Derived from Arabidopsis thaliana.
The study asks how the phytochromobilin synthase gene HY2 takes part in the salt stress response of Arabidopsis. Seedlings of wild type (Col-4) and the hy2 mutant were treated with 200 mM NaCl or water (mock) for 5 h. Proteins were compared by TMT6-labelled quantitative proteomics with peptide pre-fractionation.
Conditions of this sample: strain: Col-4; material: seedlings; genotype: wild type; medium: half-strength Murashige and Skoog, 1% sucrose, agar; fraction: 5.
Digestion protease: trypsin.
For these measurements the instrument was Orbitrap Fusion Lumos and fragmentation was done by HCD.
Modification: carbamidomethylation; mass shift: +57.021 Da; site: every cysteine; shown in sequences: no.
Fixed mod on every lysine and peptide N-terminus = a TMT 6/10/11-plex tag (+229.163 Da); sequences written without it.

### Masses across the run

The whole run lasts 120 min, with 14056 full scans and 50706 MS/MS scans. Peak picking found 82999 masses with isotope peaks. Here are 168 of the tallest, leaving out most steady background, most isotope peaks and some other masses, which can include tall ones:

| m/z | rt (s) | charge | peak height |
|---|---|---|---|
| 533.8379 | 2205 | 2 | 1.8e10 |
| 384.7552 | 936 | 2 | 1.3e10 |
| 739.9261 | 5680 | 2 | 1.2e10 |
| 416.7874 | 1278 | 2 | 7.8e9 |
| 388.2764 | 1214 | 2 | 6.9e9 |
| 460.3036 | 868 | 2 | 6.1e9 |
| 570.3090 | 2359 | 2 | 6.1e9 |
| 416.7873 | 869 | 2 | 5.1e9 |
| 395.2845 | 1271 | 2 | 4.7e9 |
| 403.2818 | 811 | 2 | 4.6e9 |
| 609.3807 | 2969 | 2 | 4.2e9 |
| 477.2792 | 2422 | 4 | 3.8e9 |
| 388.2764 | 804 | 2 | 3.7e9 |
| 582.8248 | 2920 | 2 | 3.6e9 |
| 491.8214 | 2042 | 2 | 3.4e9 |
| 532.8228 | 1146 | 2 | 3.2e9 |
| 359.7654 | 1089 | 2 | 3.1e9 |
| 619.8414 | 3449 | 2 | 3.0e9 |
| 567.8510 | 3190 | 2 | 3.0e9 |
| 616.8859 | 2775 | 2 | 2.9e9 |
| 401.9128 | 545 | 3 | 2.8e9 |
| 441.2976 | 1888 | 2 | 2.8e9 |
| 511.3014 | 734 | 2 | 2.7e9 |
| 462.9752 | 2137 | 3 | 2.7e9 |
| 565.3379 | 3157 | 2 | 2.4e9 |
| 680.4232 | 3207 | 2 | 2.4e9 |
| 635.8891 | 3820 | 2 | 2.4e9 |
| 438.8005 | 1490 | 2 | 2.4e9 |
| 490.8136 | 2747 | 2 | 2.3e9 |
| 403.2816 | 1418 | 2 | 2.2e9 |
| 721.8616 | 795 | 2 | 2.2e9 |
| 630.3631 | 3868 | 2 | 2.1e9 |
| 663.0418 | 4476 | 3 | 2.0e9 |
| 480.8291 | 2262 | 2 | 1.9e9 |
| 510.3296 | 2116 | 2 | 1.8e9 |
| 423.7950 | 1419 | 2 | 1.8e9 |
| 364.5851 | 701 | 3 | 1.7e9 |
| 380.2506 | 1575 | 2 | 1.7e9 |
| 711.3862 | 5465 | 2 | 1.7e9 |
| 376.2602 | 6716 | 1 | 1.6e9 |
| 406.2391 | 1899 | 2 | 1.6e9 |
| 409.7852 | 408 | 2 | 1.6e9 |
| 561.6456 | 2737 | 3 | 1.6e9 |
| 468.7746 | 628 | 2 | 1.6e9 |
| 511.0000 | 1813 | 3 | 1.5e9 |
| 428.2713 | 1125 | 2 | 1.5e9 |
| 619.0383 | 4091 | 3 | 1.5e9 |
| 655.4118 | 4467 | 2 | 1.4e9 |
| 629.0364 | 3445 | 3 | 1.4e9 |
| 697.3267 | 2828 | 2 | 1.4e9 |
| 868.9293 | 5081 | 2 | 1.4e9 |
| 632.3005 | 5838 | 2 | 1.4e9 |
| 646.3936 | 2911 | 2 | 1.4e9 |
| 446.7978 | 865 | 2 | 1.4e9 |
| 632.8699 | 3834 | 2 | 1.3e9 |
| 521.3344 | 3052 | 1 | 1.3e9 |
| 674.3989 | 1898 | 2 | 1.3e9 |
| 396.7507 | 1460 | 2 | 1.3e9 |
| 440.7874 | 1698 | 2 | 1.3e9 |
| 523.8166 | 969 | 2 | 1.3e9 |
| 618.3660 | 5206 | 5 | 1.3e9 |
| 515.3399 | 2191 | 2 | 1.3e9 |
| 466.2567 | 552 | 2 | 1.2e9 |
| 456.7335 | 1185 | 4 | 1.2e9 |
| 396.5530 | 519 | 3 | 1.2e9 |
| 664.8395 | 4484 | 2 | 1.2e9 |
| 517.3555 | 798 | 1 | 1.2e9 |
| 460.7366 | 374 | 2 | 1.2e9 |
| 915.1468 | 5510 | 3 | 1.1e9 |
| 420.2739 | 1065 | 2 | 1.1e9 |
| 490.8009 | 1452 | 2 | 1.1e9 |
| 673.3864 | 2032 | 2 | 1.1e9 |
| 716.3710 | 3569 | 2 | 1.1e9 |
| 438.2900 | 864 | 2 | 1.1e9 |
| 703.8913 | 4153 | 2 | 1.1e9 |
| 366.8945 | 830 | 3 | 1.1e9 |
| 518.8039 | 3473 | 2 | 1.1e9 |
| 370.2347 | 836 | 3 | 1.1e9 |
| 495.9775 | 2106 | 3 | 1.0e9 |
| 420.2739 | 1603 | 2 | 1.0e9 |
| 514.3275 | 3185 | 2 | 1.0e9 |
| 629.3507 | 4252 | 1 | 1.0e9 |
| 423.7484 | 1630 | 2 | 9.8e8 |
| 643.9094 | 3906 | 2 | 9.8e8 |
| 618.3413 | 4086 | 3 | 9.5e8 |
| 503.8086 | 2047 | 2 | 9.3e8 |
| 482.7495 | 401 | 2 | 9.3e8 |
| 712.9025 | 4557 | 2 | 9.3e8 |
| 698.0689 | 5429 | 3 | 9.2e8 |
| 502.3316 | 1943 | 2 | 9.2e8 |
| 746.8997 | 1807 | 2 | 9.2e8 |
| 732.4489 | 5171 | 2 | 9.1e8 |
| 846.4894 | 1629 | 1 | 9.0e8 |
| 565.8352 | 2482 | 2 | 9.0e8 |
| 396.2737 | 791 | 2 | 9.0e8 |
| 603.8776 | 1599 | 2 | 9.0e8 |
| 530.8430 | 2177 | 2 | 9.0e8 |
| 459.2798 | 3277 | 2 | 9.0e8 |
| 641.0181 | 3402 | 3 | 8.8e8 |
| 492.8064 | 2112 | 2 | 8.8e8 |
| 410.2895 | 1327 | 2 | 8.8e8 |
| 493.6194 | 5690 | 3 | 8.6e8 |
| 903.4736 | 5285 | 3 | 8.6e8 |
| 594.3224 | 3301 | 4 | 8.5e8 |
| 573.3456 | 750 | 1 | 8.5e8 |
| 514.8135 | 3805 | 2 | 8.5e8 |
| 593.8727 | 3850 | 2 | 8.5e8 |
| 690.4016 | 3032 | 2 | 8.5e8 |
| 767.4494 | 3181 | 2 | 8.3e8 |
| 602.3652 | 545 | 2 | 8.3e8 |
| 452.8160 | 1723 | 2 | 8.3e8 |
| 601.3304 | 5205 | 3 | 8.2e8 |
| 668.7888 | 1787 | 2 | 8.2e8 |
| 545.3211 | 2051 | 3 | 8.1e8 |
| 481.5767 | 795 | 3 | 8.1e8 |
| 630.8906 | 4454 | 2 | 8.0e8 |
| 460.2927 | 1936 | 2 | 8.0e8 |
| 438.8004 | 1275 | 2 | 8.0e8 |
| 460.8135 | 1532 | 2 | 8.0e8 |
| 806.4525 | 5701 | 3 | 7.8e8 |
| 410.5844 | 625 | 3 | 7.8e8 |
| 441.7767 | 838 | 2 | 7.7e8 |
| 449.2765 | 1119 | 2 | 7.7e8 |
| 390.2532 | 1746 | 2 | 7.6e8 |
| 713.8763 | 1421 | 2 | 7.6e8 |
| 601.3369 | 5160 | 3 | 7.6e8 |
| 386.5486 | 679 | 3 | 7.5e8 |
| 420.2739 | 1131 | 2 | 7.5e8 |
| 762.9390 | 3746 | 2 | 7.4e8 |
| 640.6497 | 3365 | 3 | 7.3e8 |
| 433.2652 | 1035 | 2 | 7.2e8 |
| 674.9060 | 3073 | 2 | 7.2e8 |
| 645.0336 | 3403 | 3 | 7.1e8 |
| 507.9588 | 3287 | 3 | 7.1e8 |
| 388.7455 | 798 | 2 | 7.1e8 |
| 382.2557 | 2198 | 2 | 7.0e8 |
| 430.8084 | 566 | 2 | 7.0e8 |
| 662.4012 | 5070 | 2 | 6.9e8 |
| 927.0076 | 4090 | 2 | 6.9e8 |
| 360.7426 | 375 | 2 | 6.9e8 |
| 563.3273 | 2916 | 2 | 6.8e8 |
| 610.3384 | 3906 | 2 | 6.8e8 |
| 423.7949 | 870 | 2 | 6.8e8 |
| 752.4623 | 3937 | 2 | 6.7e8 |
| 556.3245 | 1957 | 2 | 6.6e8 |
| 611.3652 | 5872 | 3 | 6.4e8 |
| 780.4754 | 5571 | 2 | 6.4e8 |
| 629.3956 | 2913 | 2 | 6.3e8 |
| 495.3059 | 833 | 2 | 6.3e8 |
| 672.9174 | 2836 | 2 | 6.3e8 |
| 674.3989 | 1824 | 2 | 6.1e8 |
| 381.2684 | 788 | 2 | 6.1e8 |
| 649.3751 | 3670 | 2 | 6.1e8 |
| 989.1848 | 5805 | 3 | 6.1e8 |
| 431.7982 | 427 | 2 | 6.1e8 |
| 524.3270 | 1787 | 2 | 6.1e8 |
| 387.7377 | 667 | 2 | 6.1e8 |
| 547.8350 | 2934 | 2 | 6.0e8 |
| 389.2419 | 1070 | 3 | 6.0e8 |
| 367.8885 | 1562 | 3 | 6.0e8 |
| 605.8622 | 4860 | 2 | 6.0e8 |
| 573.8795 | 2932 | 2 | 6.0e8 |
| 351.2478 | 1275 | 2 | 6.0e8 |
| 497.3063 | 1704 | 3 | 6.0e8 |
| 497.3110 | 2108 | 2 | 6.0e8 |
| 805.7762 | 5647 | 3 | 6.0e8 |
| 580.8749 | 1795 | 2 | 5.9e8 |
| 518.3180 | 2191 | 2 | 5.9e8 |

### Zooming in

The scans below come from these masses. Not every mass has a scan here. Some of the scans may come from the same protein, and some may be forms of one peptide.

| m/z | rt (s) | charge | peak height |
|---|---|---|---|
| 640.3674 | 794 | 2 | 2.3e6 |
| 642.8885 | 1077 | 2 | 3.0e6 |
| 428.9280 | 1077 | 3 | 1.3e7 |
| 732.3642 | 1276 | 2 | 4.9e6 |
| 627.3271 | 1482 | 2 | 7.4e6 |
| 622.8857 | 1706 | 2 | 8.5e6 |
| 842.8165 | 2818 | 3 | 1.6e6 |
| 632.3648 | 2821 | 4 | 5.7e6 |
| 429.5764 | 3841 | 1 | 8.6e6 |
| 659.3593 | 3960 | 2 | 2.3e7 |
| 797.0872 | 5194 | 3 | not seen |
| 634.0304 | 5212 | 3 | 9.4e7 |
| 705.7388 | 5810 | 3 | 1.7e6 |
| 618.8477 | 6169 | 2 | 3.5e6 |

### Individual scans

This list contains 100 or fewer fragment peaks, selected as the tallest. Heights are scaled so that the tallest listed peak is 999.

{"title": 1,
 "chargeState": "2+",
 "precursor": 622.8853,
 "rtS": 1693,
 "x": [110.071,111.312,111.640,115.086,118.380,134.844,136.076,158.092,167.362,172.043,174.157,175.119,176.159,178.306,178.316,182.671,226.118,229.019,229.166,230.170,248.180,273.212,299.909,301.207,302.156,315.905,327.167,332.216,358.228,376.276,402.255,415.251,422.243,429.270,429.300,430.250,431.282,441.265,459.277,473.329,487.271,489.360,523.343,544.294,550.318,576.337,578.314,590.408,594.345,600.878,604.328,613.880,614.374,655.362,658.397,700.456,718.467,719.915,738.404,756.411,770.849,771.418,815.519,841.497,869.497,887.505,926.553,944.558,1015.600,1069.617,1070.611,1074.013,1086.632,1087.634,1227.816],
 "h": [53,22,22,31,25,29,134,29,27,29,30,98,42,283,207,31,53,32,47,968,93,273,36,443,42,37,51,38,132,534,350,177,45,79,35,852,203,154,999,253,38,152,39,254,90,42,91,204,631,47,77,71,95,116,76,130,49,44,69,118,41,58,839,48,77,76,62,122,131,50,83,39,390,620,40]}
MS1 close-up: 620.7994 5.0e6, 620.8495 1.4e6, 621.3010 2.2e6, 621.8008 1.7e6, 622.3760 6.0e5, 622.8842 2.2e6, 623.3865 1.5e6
Possible identities:
  AEPQTIK [very high]
From: Ras-related protein RABE1a (RABE1A, O24466)
Fragment assignments: 230.170 [cleaved tag] | 273.212 [a1] | 301.207 [b1] | 327.167 [internal PQT] | 376.276 [y1] | 402.255 [a2] | 430.250 [b2] | 489.360 [y2] | 590.408 [y3] | 613.880 [prec-H2O++] | 614.374 [prec-NH3++] | 655.362 [b4] | 700.456 [y4-H2O] | 718.467 [y4] | 738.404 [b5-H2O] | 756.411 [b5] | 815.519 [y5] | 841.497 [a6] | 869.497 [b6] | 926.553 [y6-H2O] | 944.558 [y6]

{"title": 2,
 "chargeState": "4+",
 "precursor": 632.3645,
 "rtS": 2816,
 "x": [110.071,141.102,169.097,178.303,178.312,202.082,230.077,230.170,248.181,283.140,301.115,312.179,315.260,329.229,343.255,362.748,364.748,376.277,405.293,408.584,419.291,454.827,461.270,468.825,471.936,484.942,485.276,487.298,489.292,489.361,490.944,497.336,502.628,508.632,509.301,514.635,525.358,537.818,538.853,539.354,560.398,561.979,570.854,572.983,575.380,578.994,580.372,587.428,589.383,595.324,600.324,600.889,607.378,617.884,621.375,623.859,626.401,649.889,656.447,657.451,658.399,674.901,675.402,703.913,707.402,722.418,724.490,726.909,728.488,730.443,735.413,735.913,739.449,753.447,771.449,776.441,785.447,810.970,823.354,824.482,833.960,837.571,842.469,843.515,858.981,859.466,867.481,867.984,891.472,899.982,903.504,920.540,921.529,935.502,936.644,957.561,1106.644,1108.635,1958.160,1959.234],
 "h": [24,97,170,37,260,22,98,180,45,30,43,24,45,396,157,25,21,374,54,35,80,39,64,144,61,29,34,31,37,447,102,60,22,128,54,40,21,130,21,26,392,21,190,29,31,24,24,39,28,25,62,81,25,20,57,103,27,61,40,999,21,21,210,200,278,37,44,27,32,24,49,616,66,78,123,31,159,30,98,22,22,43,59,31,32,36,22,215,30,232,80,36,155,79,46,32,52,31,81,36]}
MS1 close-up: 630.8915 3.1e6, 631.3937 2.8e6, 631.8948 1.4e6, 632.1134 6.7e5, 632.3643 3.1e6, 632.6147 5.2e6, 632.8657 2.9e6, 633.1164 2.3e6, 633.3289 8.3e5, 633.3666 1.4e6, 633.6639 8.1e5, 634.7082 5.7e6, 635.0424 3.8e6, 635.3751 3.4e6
Possible identities:
  KHIVGM[+15.9949]TGDGVNDAPALK [very high]
From: ATPase 1, plasma membrane-type (AHA1, P20649) (or a close relative)
Fragment assignments: 110.071 [imm. H] | 141.102 [internal AP-CO] | 169.097 [internal AP] | 202.082 [internal ND-CO] | 230.077 [internal ND] | 230.170 [cleaved tag] | 301.115 [internal NDA] | 329.229 [y4++] | 362.748 [b2++] | 364.748 [y5++] | 376.277 [y1] | 419.291 [b3++] | 468.825 [b4++] | 471.936 [b9+++] | 489.361 [y2] | 490.944 [b10+++] | 497.336 [b5++] | 560.398 [y3] | 561.979 [b12+++] | 570.854 [b6++] | 587.428 [b1] | 600.324 [b13+++] | 621.375 [b7++] | 649.889 [b8++] | 657.451 [y4] | 707.402 [b9++] | 724.490 [b2] | 726.909 [b10-H2O++] | 728.488 [y5] | 735.913 [b10++] | 776.441 [b11-H2O++] | 785.447 [b11++] | 833.960 [b12-NH3++] | 837.571 [b3] | 842.469 [b12++] | 843.515 [y6] | 891.472 [b13-NH3++] | 899.982 [b13++] | 935.502 [b14++] | 936.644 [b4] | 957.561 [y7]

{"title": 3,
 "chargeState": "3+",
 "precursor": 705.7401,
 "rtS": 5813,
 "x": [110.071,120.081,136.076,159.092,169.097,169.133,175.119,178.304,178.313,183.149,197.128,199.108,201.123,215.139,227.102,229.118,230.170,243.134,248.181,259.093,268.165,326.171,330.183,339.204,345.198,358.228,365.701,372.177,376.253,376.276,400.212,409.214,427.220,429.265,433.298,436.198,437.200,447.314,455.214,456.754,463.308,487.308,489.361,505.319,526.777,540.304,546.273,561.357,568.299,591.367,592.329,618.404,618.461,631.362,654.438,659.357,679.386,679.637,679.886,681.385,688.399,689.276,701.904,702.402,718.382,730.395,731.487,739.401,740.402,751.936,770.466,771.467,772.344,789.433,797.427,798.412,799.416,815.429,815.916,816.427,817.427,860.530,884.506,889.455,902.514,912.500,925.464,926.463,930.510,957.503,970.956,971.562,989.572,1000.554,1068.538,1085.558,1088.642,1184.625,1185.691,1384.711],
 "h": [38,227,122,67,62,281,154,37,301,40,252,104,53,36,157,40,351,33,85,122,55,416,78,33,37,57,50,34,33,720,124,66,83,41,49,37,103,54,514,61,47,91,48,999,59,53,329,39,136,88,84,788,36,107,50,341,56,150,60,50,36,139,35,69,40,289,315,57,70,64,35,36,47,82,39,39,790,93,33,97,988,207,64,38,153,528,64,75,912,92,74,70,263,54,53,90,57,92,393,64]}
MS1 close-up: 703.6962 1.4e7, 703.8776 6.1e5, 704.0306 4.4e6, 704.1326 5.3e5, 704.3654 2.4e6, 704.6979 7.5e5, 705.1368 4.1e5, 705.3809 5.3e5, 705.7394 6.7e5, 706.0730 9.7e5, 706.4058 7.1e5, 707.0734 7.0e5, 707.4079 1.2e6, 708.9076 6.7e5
Possible identities:
  DSNIASIPVEELIEK [very high]
From: ATPase 1, plasma membrane-type (AHA1, P20649)
Fragment assignments: 169.133 [internal PV-CO] | 197.128 [internal PV] | 201.123 [internal SI] | 215.139 [internal EL-CO] | 229.118 [internal VE] | 230.170 [cleaved tag] | 243.134 [internal EL] | 259.093 [internal EE] | 326.171 [internal PVE] | 345.198 [b1] | 372.177 [internal EEL] | 376.276 [y1] | 455.214 [internal PVEE] | 487.308 [y2-H2O] | 505.319 [y2] | 546.273 [b3] | 568.299 [internal PVEEL] | 618.404 [y3] | 631.362 [a4] | 659.357 [b4] | 681.385 [internal PVEELI] | 702.402 [a5] | 730.395 [b5] | 731.487 [y4] | 789.433 [a6] | 799.416 [b6-H2O] | 817.427 [b6] | 860.530 [y5] | 902.514 [a7] | 912.500 [b7-H2O] | 930.510 [b7] | 971.562 [y6-H2O] | 989.572 [y6] | 1088.642 [y7] | 1185.691 [y8] | 1384.711 [b11]

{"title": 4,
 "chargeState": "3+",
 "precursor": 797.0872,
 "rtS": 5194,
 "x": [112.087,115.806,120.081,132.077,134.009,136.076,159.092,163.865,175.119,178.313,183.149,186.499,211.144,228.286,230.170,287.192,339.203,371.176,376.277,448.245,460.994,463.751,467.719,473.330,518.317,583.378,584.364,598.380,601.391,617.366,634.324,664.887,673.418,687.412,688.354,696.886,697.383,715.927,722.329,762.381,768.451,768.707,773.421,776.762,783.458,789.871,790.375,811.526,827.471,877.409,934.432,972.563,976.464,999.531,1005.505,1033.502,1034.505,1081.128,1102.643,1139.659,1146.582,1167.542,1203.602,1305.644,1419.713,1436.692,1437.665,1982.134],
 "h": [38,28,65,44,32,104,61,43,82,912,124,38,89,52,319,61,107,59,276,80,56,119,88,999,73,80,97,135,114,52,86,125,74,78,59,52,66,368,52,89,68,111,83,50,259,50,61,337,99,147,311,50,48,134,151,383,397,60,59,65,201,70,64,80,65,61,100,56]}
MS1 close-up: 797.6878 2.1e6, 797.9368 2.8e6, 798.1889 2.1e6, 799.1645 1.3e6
Possible identities:
  MSWQDGVLGTNCPIQPK [very high]
From: SKU5 similar 16 (SKS16, A0A1P8B128)
Fragment assignments: 159.092 [imm. W] | 230.170 [cleaved tag] | 339.203 [internal PIQ] | 371.176 [internal CPI] | 376.277 [y1] | 448.245 [b2] | 473.330 [y2] | 583.378 [y3-H2O] | 584.364 [y3-NH3] | 601.391 [y3] | 634.324 [b3] | 762.381 [b4] | 811.526 [y5] | 877.409 [b5] | 934.432 [b6] | 1005.505 [a7] | 1033.502 [b7] | 1034.505 [b7 isotope] | 1146.582 [b8] | 1203.602 [b9]

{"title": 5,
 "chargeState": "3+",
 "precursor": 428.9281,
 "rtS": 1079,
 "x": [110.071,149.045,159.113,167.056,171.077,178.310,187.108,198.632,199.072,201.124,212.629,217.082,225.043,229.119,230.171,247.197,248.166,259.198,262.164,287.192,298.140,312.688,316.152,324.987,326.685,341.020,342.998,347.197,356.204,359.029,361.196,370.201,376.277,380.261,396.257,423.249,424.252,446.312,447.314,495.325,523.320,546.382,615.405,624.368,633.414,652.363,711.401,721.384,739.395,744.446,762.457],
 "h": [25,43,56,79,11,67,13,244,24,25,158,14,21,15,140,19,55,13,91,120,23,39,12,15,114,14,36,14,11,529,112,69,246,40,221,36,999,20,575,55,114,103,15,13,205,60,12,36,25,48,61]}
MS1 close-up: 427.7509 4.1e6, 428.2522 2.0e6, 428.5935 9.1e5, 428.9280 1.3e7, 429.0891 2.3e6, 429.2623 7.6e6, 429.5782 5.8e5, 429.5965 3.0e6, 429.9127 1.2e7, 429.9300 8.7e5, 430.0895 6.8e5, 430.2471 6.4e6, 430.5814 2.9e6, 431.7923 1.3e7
Possible identities:
  GHVESVAK [very high]
From: ATPase 1, plasma membrane-type (AHA1, P20649)
Fragment assignments: 110.071 [imm. H] | 159.113 [internal SV-CO] | 187.108 [internal SV] | 199.072 [internal ES-H2O] | 201.124 [internal VE-CO] | 212.629 [b2++] | 217.082 [internal ES] | 229.119 [internal VE] | 230.171 [cleaved tag] | 259.198 [a1] | 262.164 [b3++] | 287.192 [b1] | 298.140 [internal VES-H2O] | 316.152 [internal VES] | 326.685 [b4++] | 361.196 [b5-H2O++] | 370.201 [b5++] | 376.277 [y1] | 396.257 [a2] | 423.249 [prec-NH3+++] | 424.252 [b2] | 447.314 [y2] | 495.325 [a3] | 523.320 [b3] | 546.382 [y3] | 615.405 [y4-H2O] | 624.368 [a4] | 633.414 [y4] | 652.363 [b4] | 711.401 [a5] | 721.384 [b5-H2O] | 739.395 [b5] | 744.446 [y5-H2O] | 762.457 [y5]

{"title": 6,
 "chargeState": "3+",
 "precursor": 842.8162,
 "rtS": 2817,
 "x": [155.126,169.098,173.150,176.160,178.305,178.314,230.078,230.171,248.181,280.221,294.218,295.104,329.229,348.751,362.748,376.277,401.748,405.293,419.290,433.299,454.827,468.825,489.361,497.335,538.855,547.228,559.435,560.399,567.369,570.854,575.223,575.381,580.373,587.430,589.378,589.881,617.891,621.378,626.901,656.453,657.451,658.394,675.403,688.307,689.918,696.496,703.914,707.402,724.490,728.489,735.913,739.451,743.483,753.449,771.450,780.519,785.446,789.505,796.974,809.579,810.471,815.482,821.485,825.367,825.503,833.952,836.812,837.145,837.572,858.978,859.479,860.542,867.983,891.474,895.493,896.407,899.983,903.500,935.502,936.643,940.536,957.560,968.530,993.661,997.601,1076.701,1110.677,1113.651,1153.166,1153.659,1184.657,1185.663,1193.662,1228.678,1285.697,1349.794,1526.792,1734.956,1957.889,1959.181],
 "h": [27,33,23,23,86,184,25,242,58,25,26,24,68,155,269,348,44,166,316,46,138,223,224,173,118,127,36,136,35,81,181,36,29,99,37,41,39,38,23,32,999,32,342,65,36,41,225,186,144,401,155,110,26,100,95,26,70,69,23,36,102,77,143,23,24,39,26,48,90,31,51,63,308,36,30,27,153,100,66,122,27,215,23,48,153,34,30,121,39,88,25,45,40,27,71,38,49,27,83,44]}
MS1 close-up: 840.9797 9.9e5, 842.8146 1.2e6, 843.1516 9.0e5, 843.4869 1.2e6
The same neutral mass as scan 2, in a different charge state and at about the same time. Recurring here: that scan's b14++, y1, y2, y3, y4, y4++, y5 and y7.
Possible identities:
  KHIVGM[+15.9949]TGDGVNDAPALK [very high]
From: ATPase 1, plasma membrane-type (AHA1, P20649) (or a close relative)
Fragment assignments: 169.098 [internal AP] | 230.078 [internal ND] | 230.171 [cleaved tag] | 294.218 [b1++] | 329.229 [y4++] | 362.748 [b2++] | 376.277 [y1] | 419.290 [b3++] | 468.825 [b4++] | 489.361 [y2] | 497.335 [b5++] | 559.435 [a1] | 560.399 [y3] | 570.854 [b6++] | 587.430 [b1] | 621.378 [b7++] | 657.451 [y4] | 696.496 [a2] | 707.402 [b9++] | 724.490 [b2] | 728.489 [y5] | 735.913 [b10++] | 785.446 [b11++] | 809.579 [a3] | 821.485 [prec-CH4SO+++] | 825.503 [y6-H2O] | 833.952 [b12-NH3++] | 836.812 [prec-H2O+++] | 837.145 [prec-NH3+++] | 837.572 [b3] | 891.474 [b13-NH3++] | 899.983 [b13++] | 935.502 [b14++] | 936.643 [b4] | 940.536 [y7-NH3] | 957.560 [y7] | 993.661 [b5] | 1076.701 [b6-CH4SO] | 1113.651 [y9] | 1228.678 [y10] | 1285.697 [y11] | 1349.794 [b9-CH4SO] | 1734.956 [b13-CH4SO]

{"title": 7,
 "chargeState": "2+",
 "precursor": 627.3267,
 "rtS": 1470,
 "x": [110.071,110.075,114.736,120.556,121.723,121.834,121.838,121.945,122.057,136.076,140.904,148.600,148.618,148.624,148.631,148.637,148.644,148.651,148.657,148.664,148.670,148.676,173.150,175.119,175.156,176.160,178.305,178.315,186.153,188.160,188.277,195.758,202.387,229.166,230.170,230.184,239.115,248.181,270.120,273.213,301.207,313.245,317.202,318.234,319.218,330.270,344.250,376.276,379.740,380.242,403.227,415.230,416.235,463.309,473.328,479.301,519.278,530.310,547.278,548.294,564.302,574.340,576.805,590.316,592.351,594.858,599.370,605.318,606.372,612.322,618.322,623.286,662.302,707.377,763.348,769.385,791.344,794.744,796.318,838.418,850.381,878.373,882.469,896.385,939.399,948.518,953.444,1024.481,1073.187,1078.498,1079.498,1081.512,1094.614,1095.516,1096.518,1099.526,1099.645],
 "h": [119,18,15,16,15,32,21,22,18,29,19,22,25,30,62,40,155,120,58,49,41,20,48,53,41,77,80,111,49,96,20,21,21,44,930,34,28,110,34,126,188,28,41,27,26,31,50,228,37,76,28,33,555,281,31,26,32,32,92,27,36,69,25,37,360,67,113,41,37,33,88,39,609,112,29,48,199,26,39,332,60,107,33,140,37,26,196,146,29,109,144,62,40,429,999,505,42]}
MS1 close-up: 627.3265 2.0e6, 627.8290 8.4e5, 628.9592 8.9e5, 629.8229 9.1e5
Possible identities:
  ADMDESK [very high]
From: Ras-related protein RABE1a (RABE1A, O24466) (or a close relative)
Fragment assignments: 230.170 [cleaved tag] | 273.213 [a1] | 301.207 [b1] | 376.276 [y1] | 416.235 [b2] | 463.309 [y2] | 519.278 [a3] | 547.278 [b3] | 574.340 [y3-H2O] | 592.351 [y3] | 618.322 [prec-H2O++] | 662.302 [b4] | 707.377 [y4] | 763.348 [a5] | 791.344 [b5] | 838.418 [y5] | 850.381 [a6] | 878.373 [b6] | 953.444 [y6]

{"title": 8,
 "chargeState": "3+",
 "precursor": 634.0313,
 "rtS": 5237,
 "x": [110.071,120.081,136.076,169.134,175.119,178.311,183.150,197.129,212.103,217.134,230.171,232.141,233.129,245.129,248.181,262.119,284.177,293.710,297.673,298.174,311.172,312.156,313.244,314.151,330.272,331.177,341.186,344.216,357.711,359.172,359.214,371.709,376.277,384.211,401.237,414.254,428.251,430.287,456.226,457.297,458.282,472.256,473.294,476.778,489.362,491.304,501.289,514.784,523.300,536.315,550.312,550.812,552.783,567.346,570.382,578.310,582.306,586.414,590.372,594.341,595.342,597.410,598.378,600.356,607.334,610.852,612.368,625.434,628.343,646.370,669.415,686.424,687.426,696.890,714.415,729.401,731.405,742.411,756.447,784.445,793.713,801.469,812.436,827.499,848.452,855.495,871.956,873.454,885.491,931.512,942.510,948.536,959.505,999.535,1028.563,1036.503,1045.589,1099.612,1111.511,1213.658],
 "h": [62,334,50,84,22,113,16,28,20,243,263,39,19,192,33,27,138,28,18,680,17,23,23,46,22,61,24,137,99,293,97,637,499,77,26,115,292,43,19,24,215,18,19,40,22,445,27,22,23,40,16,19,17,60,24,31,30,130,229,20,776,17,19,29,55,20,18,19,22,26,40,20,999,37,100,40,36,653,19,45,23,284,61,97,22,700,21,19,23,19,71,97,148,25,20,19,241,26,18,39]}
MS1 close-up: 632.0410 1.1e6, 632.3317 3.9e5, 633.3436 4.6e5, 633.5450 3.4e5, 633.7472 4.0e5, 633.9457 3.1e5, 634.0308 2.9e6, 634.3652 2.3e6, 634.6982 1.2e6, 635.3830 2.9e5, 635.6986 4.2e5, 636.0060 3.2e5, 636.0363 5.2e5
Possible identities:
  EVHFLPFNPVDK [very high]
From: ATPase 1, plasma membrane-type (AHA1, P20649) (or a close relative)
Fragment assignments: 110.071 [imm. H] | 120.081 [imm. F] | 169.134 [internal PV-CO] | 197.129 [internal PV] | 212.103 [internal NP] | 217.134 [internal PF-CO] | 230.171 [cleaved tag] | 245.129 [internal PF] | 262.119 [internal FN] | 298.174 [b3++] | 311.172 [internal NPV] | 312.156 [internal PVD] | 344.216 [y4++] | 359.172 [internal PFN] | 359.214 [b1] | 371.709 [b4++] | 376.277 [y1] | 401.237 [y5++] | 428.251 [b5++] | 430.287 [a2] | 456.226 [internal PFNP] | 458.282 [b2] | 472.256 [internal LPFN] | 473.294 [y2-H2O] | 476.778 [b6++] | 491.304 [y2] | 514.784 [y7-NH3++] | 523.300 [y7++] | 550.312 [b7++] | 550.812 [b7++ isotope] | 567.346 [a3] | 590.372 [y3] | 595.342 [b3] | 607.334 [b8++] | 669.415 [y4-H2O] | 687.426 [y4] | 714.415 [a4] | 742.411 [b4] | 784.445 [y5-NH3] | 801.469 [y5] | 827.499 [a5] | 855.495 [b5] | 931.512 [y6-NH3] | 948.536 [y6] | 1028.563 [y7-NH3] | 1045.589 [y7] | 1099.612 [b7] | 1213.658 [b8]

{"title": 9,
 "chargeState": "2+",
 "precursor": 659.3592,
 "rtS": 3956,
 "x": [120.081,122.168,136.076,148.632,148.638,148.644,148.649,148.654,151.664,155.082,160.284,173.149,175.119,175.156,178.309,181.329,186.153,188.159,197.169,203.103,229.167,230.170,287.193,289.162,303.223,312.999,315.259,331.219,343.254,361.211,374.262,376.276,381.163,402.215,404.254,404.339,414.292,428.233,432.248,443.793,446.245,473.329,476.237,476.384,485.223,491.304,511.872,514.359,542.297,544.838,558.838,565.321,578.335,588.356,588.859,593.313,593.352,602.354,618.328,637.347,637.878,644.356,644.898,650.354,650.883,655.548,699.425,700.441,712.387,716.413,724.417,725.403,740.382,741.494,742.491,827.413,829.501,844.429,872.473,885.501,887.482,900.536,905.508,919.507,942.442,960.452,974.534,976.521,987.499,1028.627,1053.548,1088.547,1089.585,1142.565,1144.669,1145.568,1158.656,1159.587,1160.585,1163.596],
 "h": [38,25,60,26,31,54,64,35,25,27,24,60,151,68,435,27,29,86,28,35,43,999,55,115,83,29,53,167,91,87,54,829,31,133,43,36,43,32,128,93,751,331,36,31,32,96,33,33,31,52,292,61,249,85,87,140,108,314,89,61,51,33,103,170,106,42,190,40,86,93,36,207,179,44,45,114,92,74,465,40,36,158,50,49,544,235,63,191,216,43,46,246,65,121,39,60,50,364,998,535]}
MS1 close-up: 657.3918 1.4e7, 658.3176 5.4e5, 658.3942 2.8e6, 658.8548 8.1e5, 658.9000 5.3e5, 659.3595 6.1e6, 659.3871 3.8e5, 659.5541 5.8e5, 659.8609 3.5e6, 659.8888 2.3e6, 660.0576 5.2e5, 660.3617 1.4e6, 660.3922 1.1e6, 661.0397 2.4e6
Possible identities:
  TDFFSDK [very high]
From: ATPase 1, plasma membrane-type (AHA1, P20649)
Fragment assignments: 120.081 [imm. F] | 230.170 [cleaved tag] | 303.223 [a1] | 331.219 [b1] | 376.276 [y1] | 428.233 [b2-H2O] | 446.245 [b2] | 491.304 [y2] | 565.321 [a3] | 578.335 [y3] | 593.313 [b3] | 650.354 [prec-H2O++] | 712.387 [a4] | 725.403 [y4] | 740.382 [b4] | 827.413 [b5] | 872.473 [y5] | 942.442 [b6] | 987.499 [y6]

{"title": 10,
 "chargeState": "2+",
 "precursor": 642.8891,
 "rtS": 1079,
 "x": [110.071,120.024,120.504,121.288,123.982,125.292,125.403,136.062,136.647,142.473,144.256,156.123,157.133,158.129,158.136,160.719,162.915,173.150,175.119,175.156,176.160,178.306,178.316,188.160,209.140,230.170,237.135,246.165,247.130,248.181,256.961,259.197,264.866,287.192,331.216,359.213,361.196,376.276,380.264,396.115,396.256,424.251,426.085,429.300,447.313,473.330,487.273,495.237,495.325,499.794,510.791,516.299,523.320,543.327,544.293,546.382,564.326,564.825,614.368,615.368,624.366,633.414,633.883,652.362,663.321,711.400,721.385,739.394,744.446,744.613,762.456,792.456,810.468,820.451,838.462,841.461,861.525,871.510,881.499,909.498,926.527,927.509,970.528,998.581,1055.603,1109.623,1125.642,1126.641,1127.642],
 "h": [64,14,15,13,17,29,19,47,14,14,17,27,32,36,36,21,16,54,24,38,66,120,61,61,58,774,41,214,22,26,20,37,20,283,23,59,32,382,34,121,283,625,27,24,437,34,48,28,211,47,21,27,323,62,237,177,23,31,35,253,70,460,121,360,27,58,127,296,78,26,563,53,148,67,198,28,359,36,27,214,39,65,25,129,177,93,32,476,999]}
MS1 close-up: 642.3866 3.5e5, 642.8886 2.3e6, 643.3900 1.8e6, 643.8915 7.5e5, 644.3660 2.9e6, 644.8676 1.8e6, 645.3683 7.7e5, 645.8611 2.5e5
Same neutral mass as scan 5, at another charge and at about the same time. The peaks in common include that scan's b3, b4, b5, y1, y2, y3, y4 and y5.
Possible identities:
  GHVESVAK [very high]
From: ATPase 1, plasma membrane-type (AHA1, P20649)
Fragment assignments: 110.071 [imm. H] | 209.140 [internal HV-CO] | 230.170 [cleaved tag] | 237.135 [internal HV] | 259.197 [a1] | 287.192 [b1] | 361.196 [b5-H2O++] | 376.276 [y1] | 396.256 [a2] | 424.251 [b2] | 429.300 [y2-H2O] | 447.313 [y2] | 495.325 [a3] | 499.794 [y7++] | 523.320 [b3] | 546.382 [y3] | 624.366 [a4] | 633.414 [y4] | 633.883 [prec-H2O++] | 652.362 [b4] | 711.400 [a5] | 721.385 [b5-H2O] | 739.394 [b5] | 744.446 [y5-H2O] | 762.456 [y5] | 810.468 [a6] | 820.451 [b6-H2O] | 838.462 [b6] | 861.525 [y6] | 881.499 [a7] | 909.498 [b7] | 998.581 [y7]

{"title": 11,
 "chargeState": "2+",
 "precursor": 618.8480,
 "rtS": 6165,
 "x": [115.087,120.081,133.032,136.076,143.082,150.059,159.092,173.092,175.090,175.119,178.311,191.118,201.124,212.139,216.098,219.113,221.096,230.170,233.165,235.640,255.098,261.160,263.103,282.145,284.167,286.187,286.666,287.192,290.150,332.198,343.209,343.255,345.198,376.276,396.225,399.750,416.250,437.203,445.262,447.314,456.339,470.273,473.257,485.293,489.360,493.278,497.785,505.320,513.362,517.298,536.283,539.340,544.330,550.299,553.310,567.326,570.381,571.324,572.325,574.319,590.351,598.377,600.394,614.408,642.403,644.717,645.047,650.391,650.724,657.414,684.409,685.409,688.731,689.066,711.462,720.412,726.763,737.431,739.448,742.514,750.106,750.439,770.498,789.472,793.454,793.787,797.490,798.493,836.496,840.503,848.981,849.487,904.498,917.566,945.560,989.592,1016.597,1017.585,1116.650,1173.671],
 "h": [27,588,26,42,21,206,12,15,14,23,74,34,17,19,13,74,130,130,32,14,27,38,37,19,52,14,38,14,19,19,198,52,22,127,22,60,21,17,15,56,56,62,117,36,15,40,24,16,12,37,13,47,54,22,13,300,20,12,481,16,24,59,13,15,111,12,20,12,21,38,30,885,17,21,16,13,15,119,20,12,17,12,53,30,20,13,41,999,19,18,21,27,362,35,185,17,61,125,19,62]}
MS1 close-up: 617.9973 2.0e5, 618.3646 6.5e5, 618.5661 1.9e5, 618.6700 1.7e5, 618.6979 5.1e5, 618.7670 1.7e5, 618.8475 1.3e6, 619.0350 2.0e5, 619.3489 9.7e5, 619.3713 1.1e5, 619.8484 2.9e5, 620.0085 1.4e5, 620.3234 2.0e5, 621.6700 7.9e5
Possible identities:
  DQVLLFAAM [very high]
From: ATPase 1, plasma membrane-type (AHA1, P20649) (or a close relative)
Fragment assignments: 115.087 [internal AA-CO] | 120.081 [imm. F] | 143.082 [internal AA] | 150.059 [y1] | 191.118 [internal FA-CO] | 219.113 [internal FA] | 221.096 [y2] | 230.170 [cleaved tag] | 233.165 [internal LF-CO] | 261.160 [internal LF] | 290.150 [internal FAA] | 332.198 [internal LFA] | 345.198 [b1] | 445.262 [a2] | 473.257 [b2] | 544.330 [a3] | 572.325 [b3] | 657.414 [a4] | 685.409 [b4] | 770.498 [a5] | 798.493 [b5] | 917.566 [a6] | 945.560 [b6] | 1016.597 [b7]

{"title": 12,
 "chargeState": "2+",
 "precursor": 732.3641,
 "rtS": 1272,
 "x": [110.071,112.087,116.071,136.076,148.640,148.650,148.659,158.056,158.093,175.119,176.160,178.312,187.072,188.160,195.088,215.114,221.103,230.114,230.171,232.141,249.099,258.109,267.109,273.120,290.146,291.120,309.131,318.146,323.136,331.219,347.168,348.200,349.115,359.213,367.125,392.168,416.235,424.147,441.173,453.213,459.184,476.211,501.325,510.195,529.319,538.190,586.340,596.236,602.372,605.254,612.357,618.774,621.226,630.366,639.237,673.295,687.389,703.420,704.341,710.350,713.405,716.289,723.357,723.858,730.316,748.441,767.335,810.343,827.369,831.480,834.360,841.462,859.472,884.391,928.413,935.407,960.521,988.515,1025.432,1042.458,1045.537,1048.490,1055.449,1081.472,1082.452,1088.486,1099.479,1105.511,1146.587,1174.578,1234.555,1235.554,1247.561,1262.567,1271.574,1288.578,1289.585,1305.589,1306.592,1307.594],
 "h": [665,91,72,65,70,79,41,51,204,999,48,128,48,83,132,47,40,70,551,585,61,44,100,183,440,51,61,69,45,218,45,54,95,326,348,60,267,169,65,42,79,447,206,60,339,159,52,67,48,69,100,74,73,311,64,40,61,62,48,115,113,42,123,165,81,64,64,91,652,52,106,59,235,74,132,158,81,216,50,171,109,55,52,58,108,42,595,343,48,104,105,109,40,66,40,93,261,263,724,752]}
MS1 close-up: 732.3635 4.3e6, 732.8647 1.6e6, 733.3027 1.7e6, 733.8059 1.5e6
Possible identities:
  EGLTTQEGEDR [very high]
From: ATPase 1, plasma membrane-type (AHA1, P20649) (or a close relative)
Fragment assignments: 112.087 [imm. R-NH3] | 158.093 [y1-NH3] | 175.119 [y1] | 230.171 [cleaved tag] | 273.120 [y2-NH3] | 290.146 [y2] | 331.219 [a1] | 359.213 [b1] | 416.235 [b2] | 459.184 [y4-NH3] | 476.211 [y4] | 501.325 [a3] | 529.319 [b3] | 602.372 [a4] | 605.254 [y5] | 612.357 [b4-H2O] | 630.366 [b4] | 713.405 [b5-H2O] | 716.289 [y6-NH3] | 723.357 [prec-H2O++] | 723.858 [prec-H2O++ isotope] | 831.480 [a6] | 834.360 [y7] | 841.462 [b6-H2O] | 859.472 [b6] | 935.407 [y8] | 960.521 [a7] | 988.515 [b7] | 1045.537 [b8] | 1048.490 [y9] | 1088.486 [y10-NH3] | 1105.511 [y10] | 1146.587 [a9] | 1174.578 [b9]

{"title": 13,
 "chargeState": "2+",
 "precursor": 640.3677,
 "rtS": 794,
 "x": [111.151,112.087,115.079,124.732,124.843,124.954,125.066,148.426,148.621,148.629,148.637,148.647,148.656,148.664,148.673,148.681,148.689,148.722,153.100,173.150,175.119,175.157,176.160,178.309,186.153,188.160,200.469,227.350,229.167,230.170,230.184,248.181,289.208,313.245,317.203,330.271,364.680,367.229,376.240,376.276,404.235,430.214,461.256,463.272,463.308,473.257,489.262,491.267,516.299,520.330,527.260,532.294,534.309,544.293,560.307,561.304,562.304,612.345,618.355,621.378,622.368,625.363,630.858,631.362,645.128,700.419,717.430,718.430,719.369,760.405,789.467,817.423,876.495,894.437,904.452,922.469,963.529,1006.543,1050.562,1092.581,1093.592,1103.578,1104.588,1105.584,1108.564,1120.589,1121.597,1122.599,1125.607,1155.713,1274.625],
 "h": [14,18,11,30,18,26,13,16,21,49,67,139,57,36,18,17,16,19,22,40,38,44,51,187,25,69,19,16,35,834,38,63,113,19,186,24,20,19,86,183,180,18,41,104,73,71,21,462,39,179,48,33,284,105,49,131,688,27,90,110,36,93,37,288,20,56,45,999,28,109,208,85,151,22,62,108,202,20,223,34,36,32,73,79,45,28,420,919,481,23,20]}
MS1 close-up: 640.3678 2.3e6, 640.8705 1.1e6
Possible identities:
  SSSAPTGSK [very high]
From: Transducin family protein / WD-40 repeat family protein (TMS, Q9FFF8)
Fragment assignments: 230.170 [cleaved tag] | 289.208 [a1] | 317.203 [b1] | 376.240 [a2] | 376.276 [y1] | 404.235 [b2] | 463.272 [a3] | 463.308 [y2] | 473.257 [b3-H2O] | 491.267 [b3] | 520.330 [y3] | 534.309 [a4] | 544.293 [b4-H2O] | 562.304 [b4] | 621.378 [y4] | 631.362 [prec-H2O++] | 700.419 [y5-H2O] | 718.430 [y5] | 760.405 [b6] | 789.467 [y6] | 817.423 [b7] | 876.495 [y7] | 904.452 [b8] | 963.529 [y8]

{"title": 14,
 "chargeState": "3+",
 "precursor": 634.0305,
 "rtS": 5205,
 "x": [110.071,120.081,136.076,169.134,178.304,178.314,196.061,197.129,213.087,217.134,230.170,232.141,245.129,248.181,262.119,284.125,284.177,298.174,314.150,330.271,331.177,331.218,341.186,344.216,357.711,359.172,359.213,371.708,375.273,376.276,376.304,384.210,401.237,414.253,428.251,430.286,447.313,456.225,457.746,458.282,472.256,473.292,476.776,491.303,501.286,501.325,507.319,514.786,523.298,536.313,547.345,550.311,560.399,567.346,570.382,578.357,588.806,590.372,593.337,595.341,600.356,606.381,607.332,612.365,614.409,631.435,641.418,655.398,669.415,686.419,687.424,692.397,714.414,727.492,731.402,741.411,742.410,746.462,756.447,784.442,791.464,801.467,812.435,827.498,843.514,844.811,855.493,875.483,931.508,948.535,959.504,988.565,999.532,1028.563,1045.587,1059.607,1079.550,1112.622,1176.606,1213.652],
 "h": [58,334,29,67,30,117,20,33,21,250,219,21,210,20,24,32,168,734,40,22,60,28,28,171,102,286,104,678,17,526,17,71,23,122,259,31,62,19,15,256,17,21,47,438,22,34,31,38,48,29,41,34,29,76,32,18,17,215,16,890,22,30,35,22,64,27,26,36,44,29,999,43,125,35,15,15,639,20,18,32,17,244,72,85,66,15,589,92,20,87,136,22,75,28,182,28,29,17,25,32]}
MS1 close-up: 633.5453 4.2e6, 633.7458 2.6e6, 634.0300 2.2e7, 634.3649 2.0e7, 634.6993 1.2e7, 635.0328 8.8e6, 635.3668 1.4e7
Same precursor as scan 8. The peaks in common include that scan's y3, y4, y4++, y5, y5++, y6, y7 and y7++.
Possible identities:
  EVHFLPFNPVDK [very high]
From: ATPase 1, plasma membrane-type (AHA1, P20649) (or a close relative)
Fragment assignments: 110.071 [imm. H] | 120.081 [imm. F] | 169.134 [internal PV-CO] | 197.129 [internal PV] | 217.134 [internal PF-CO] | 230.170 [cleaved tag] | 245.129 [internal PF] | 262.119 [internal FN] | 298.174 [b3++] | 331.218 [a1] | 344.216 [y4++] | 359.172 [internal PFN] | 359.213 [b1] | 371.708 [b4++] | 376.276 [y1] | 401.237 [y5++] | 428.251 [b5++] | 430.286 [a2] | 456.225 [internal PFNP] | 458.282 [b2] | 472.256 [internal LPFN] | 473.292 [y2-H2O] | 476.776 [b6++] | 491.303 [y2] | 514.786 [y7-NH3++] | 523.298 [y7++] | 550.311 [b7++] | 567.346 [a3] | 590.372 [y3] | 595.341 [b3] | 607.332 [b8++] | 669.415 [y4-H2O] | 687.424 [y4] | 714.414 [a4] | 742.410 [b4] | 784.442 [y5-NH3] | 801.467 [y5] | 827.498 [a5] | 855.493 [b5] | 931.508 [y6-NH3] | 948.535 [y6] | 1028.563 [y7-NH3] | 1045.587 [y7] | 1213.652 [b8]
Looks chimeric with: NPTLYGLAPDALAK (3+), giving 447.313 [y2] | 560.399 [y3] | 631.435 [y4] | 655.398 [b4] | 746.462 [y5] | 843.514 [y6] | 875.483 [b6] | 988.565 [b7] | 1059.607 [b8]

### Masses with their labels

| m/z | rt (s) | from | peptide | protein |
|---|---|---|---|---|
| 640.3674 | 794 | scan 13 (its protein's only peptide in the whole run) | SSSAPTGSK | TMS (rests on one peptide) |
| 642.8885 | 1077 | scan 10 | GHVESVAK | AHA1 |
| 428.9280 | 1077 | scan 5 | GHVESVAK | AHA1 |
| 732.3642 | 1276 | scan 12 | EGLTTQEGEDR | AHA1 (or a close relative) |
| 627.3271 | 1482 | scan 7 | ADMDESK | RABE1A (or a close relative) |
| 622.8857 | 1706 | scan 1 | AEPQTIK | RABE1A |
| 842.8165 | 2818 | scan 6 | KHIVGM[+15.9949]TGDGVNDAPALK | AHA1 (or a close relative) |
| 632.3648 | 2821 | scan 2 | KHIVGM[+15.9949]TGDGVNDAPALK | AHA1 (or a close relative) |
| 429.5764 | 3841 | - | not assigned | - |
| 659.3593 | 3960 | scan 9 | TDFFSDK | AHA1 |
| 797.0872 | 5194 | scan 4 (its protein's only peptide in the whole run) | MSWQDGVLGTNCPIQPK | SKS16 (rests on one peptide) |
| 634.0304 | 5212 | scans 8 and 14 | EVHFLPFNPVDK | AHA1 (or a close relative) |
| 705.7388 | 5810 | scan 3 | DSNIASIPVEELIEK | AHA1 |
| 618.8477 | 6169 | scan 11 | DQVLLFAAM | AHA1 (or a close relative) |

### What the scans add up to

- Scans 1 and 7: 2 peptides of Ras-related protein RABE1a (RABE1A, O24466). These scans cover residues 130-136 and 188-194 of its 216 residues. 1 of the peptides could also come from a close relative.
- Scans 2, 3, 5, 6, 8, 9, 10, 11, 12 and 14: 7 peptides of ATPase 1, plasma membrane-type (AHA1, P20649). These scans cover residues 31-41, 356-364, 394-405, 543-557, 580-597, 734-740 and 927-934 of its 949 residues. 4 of the peptides could also come from a close relative.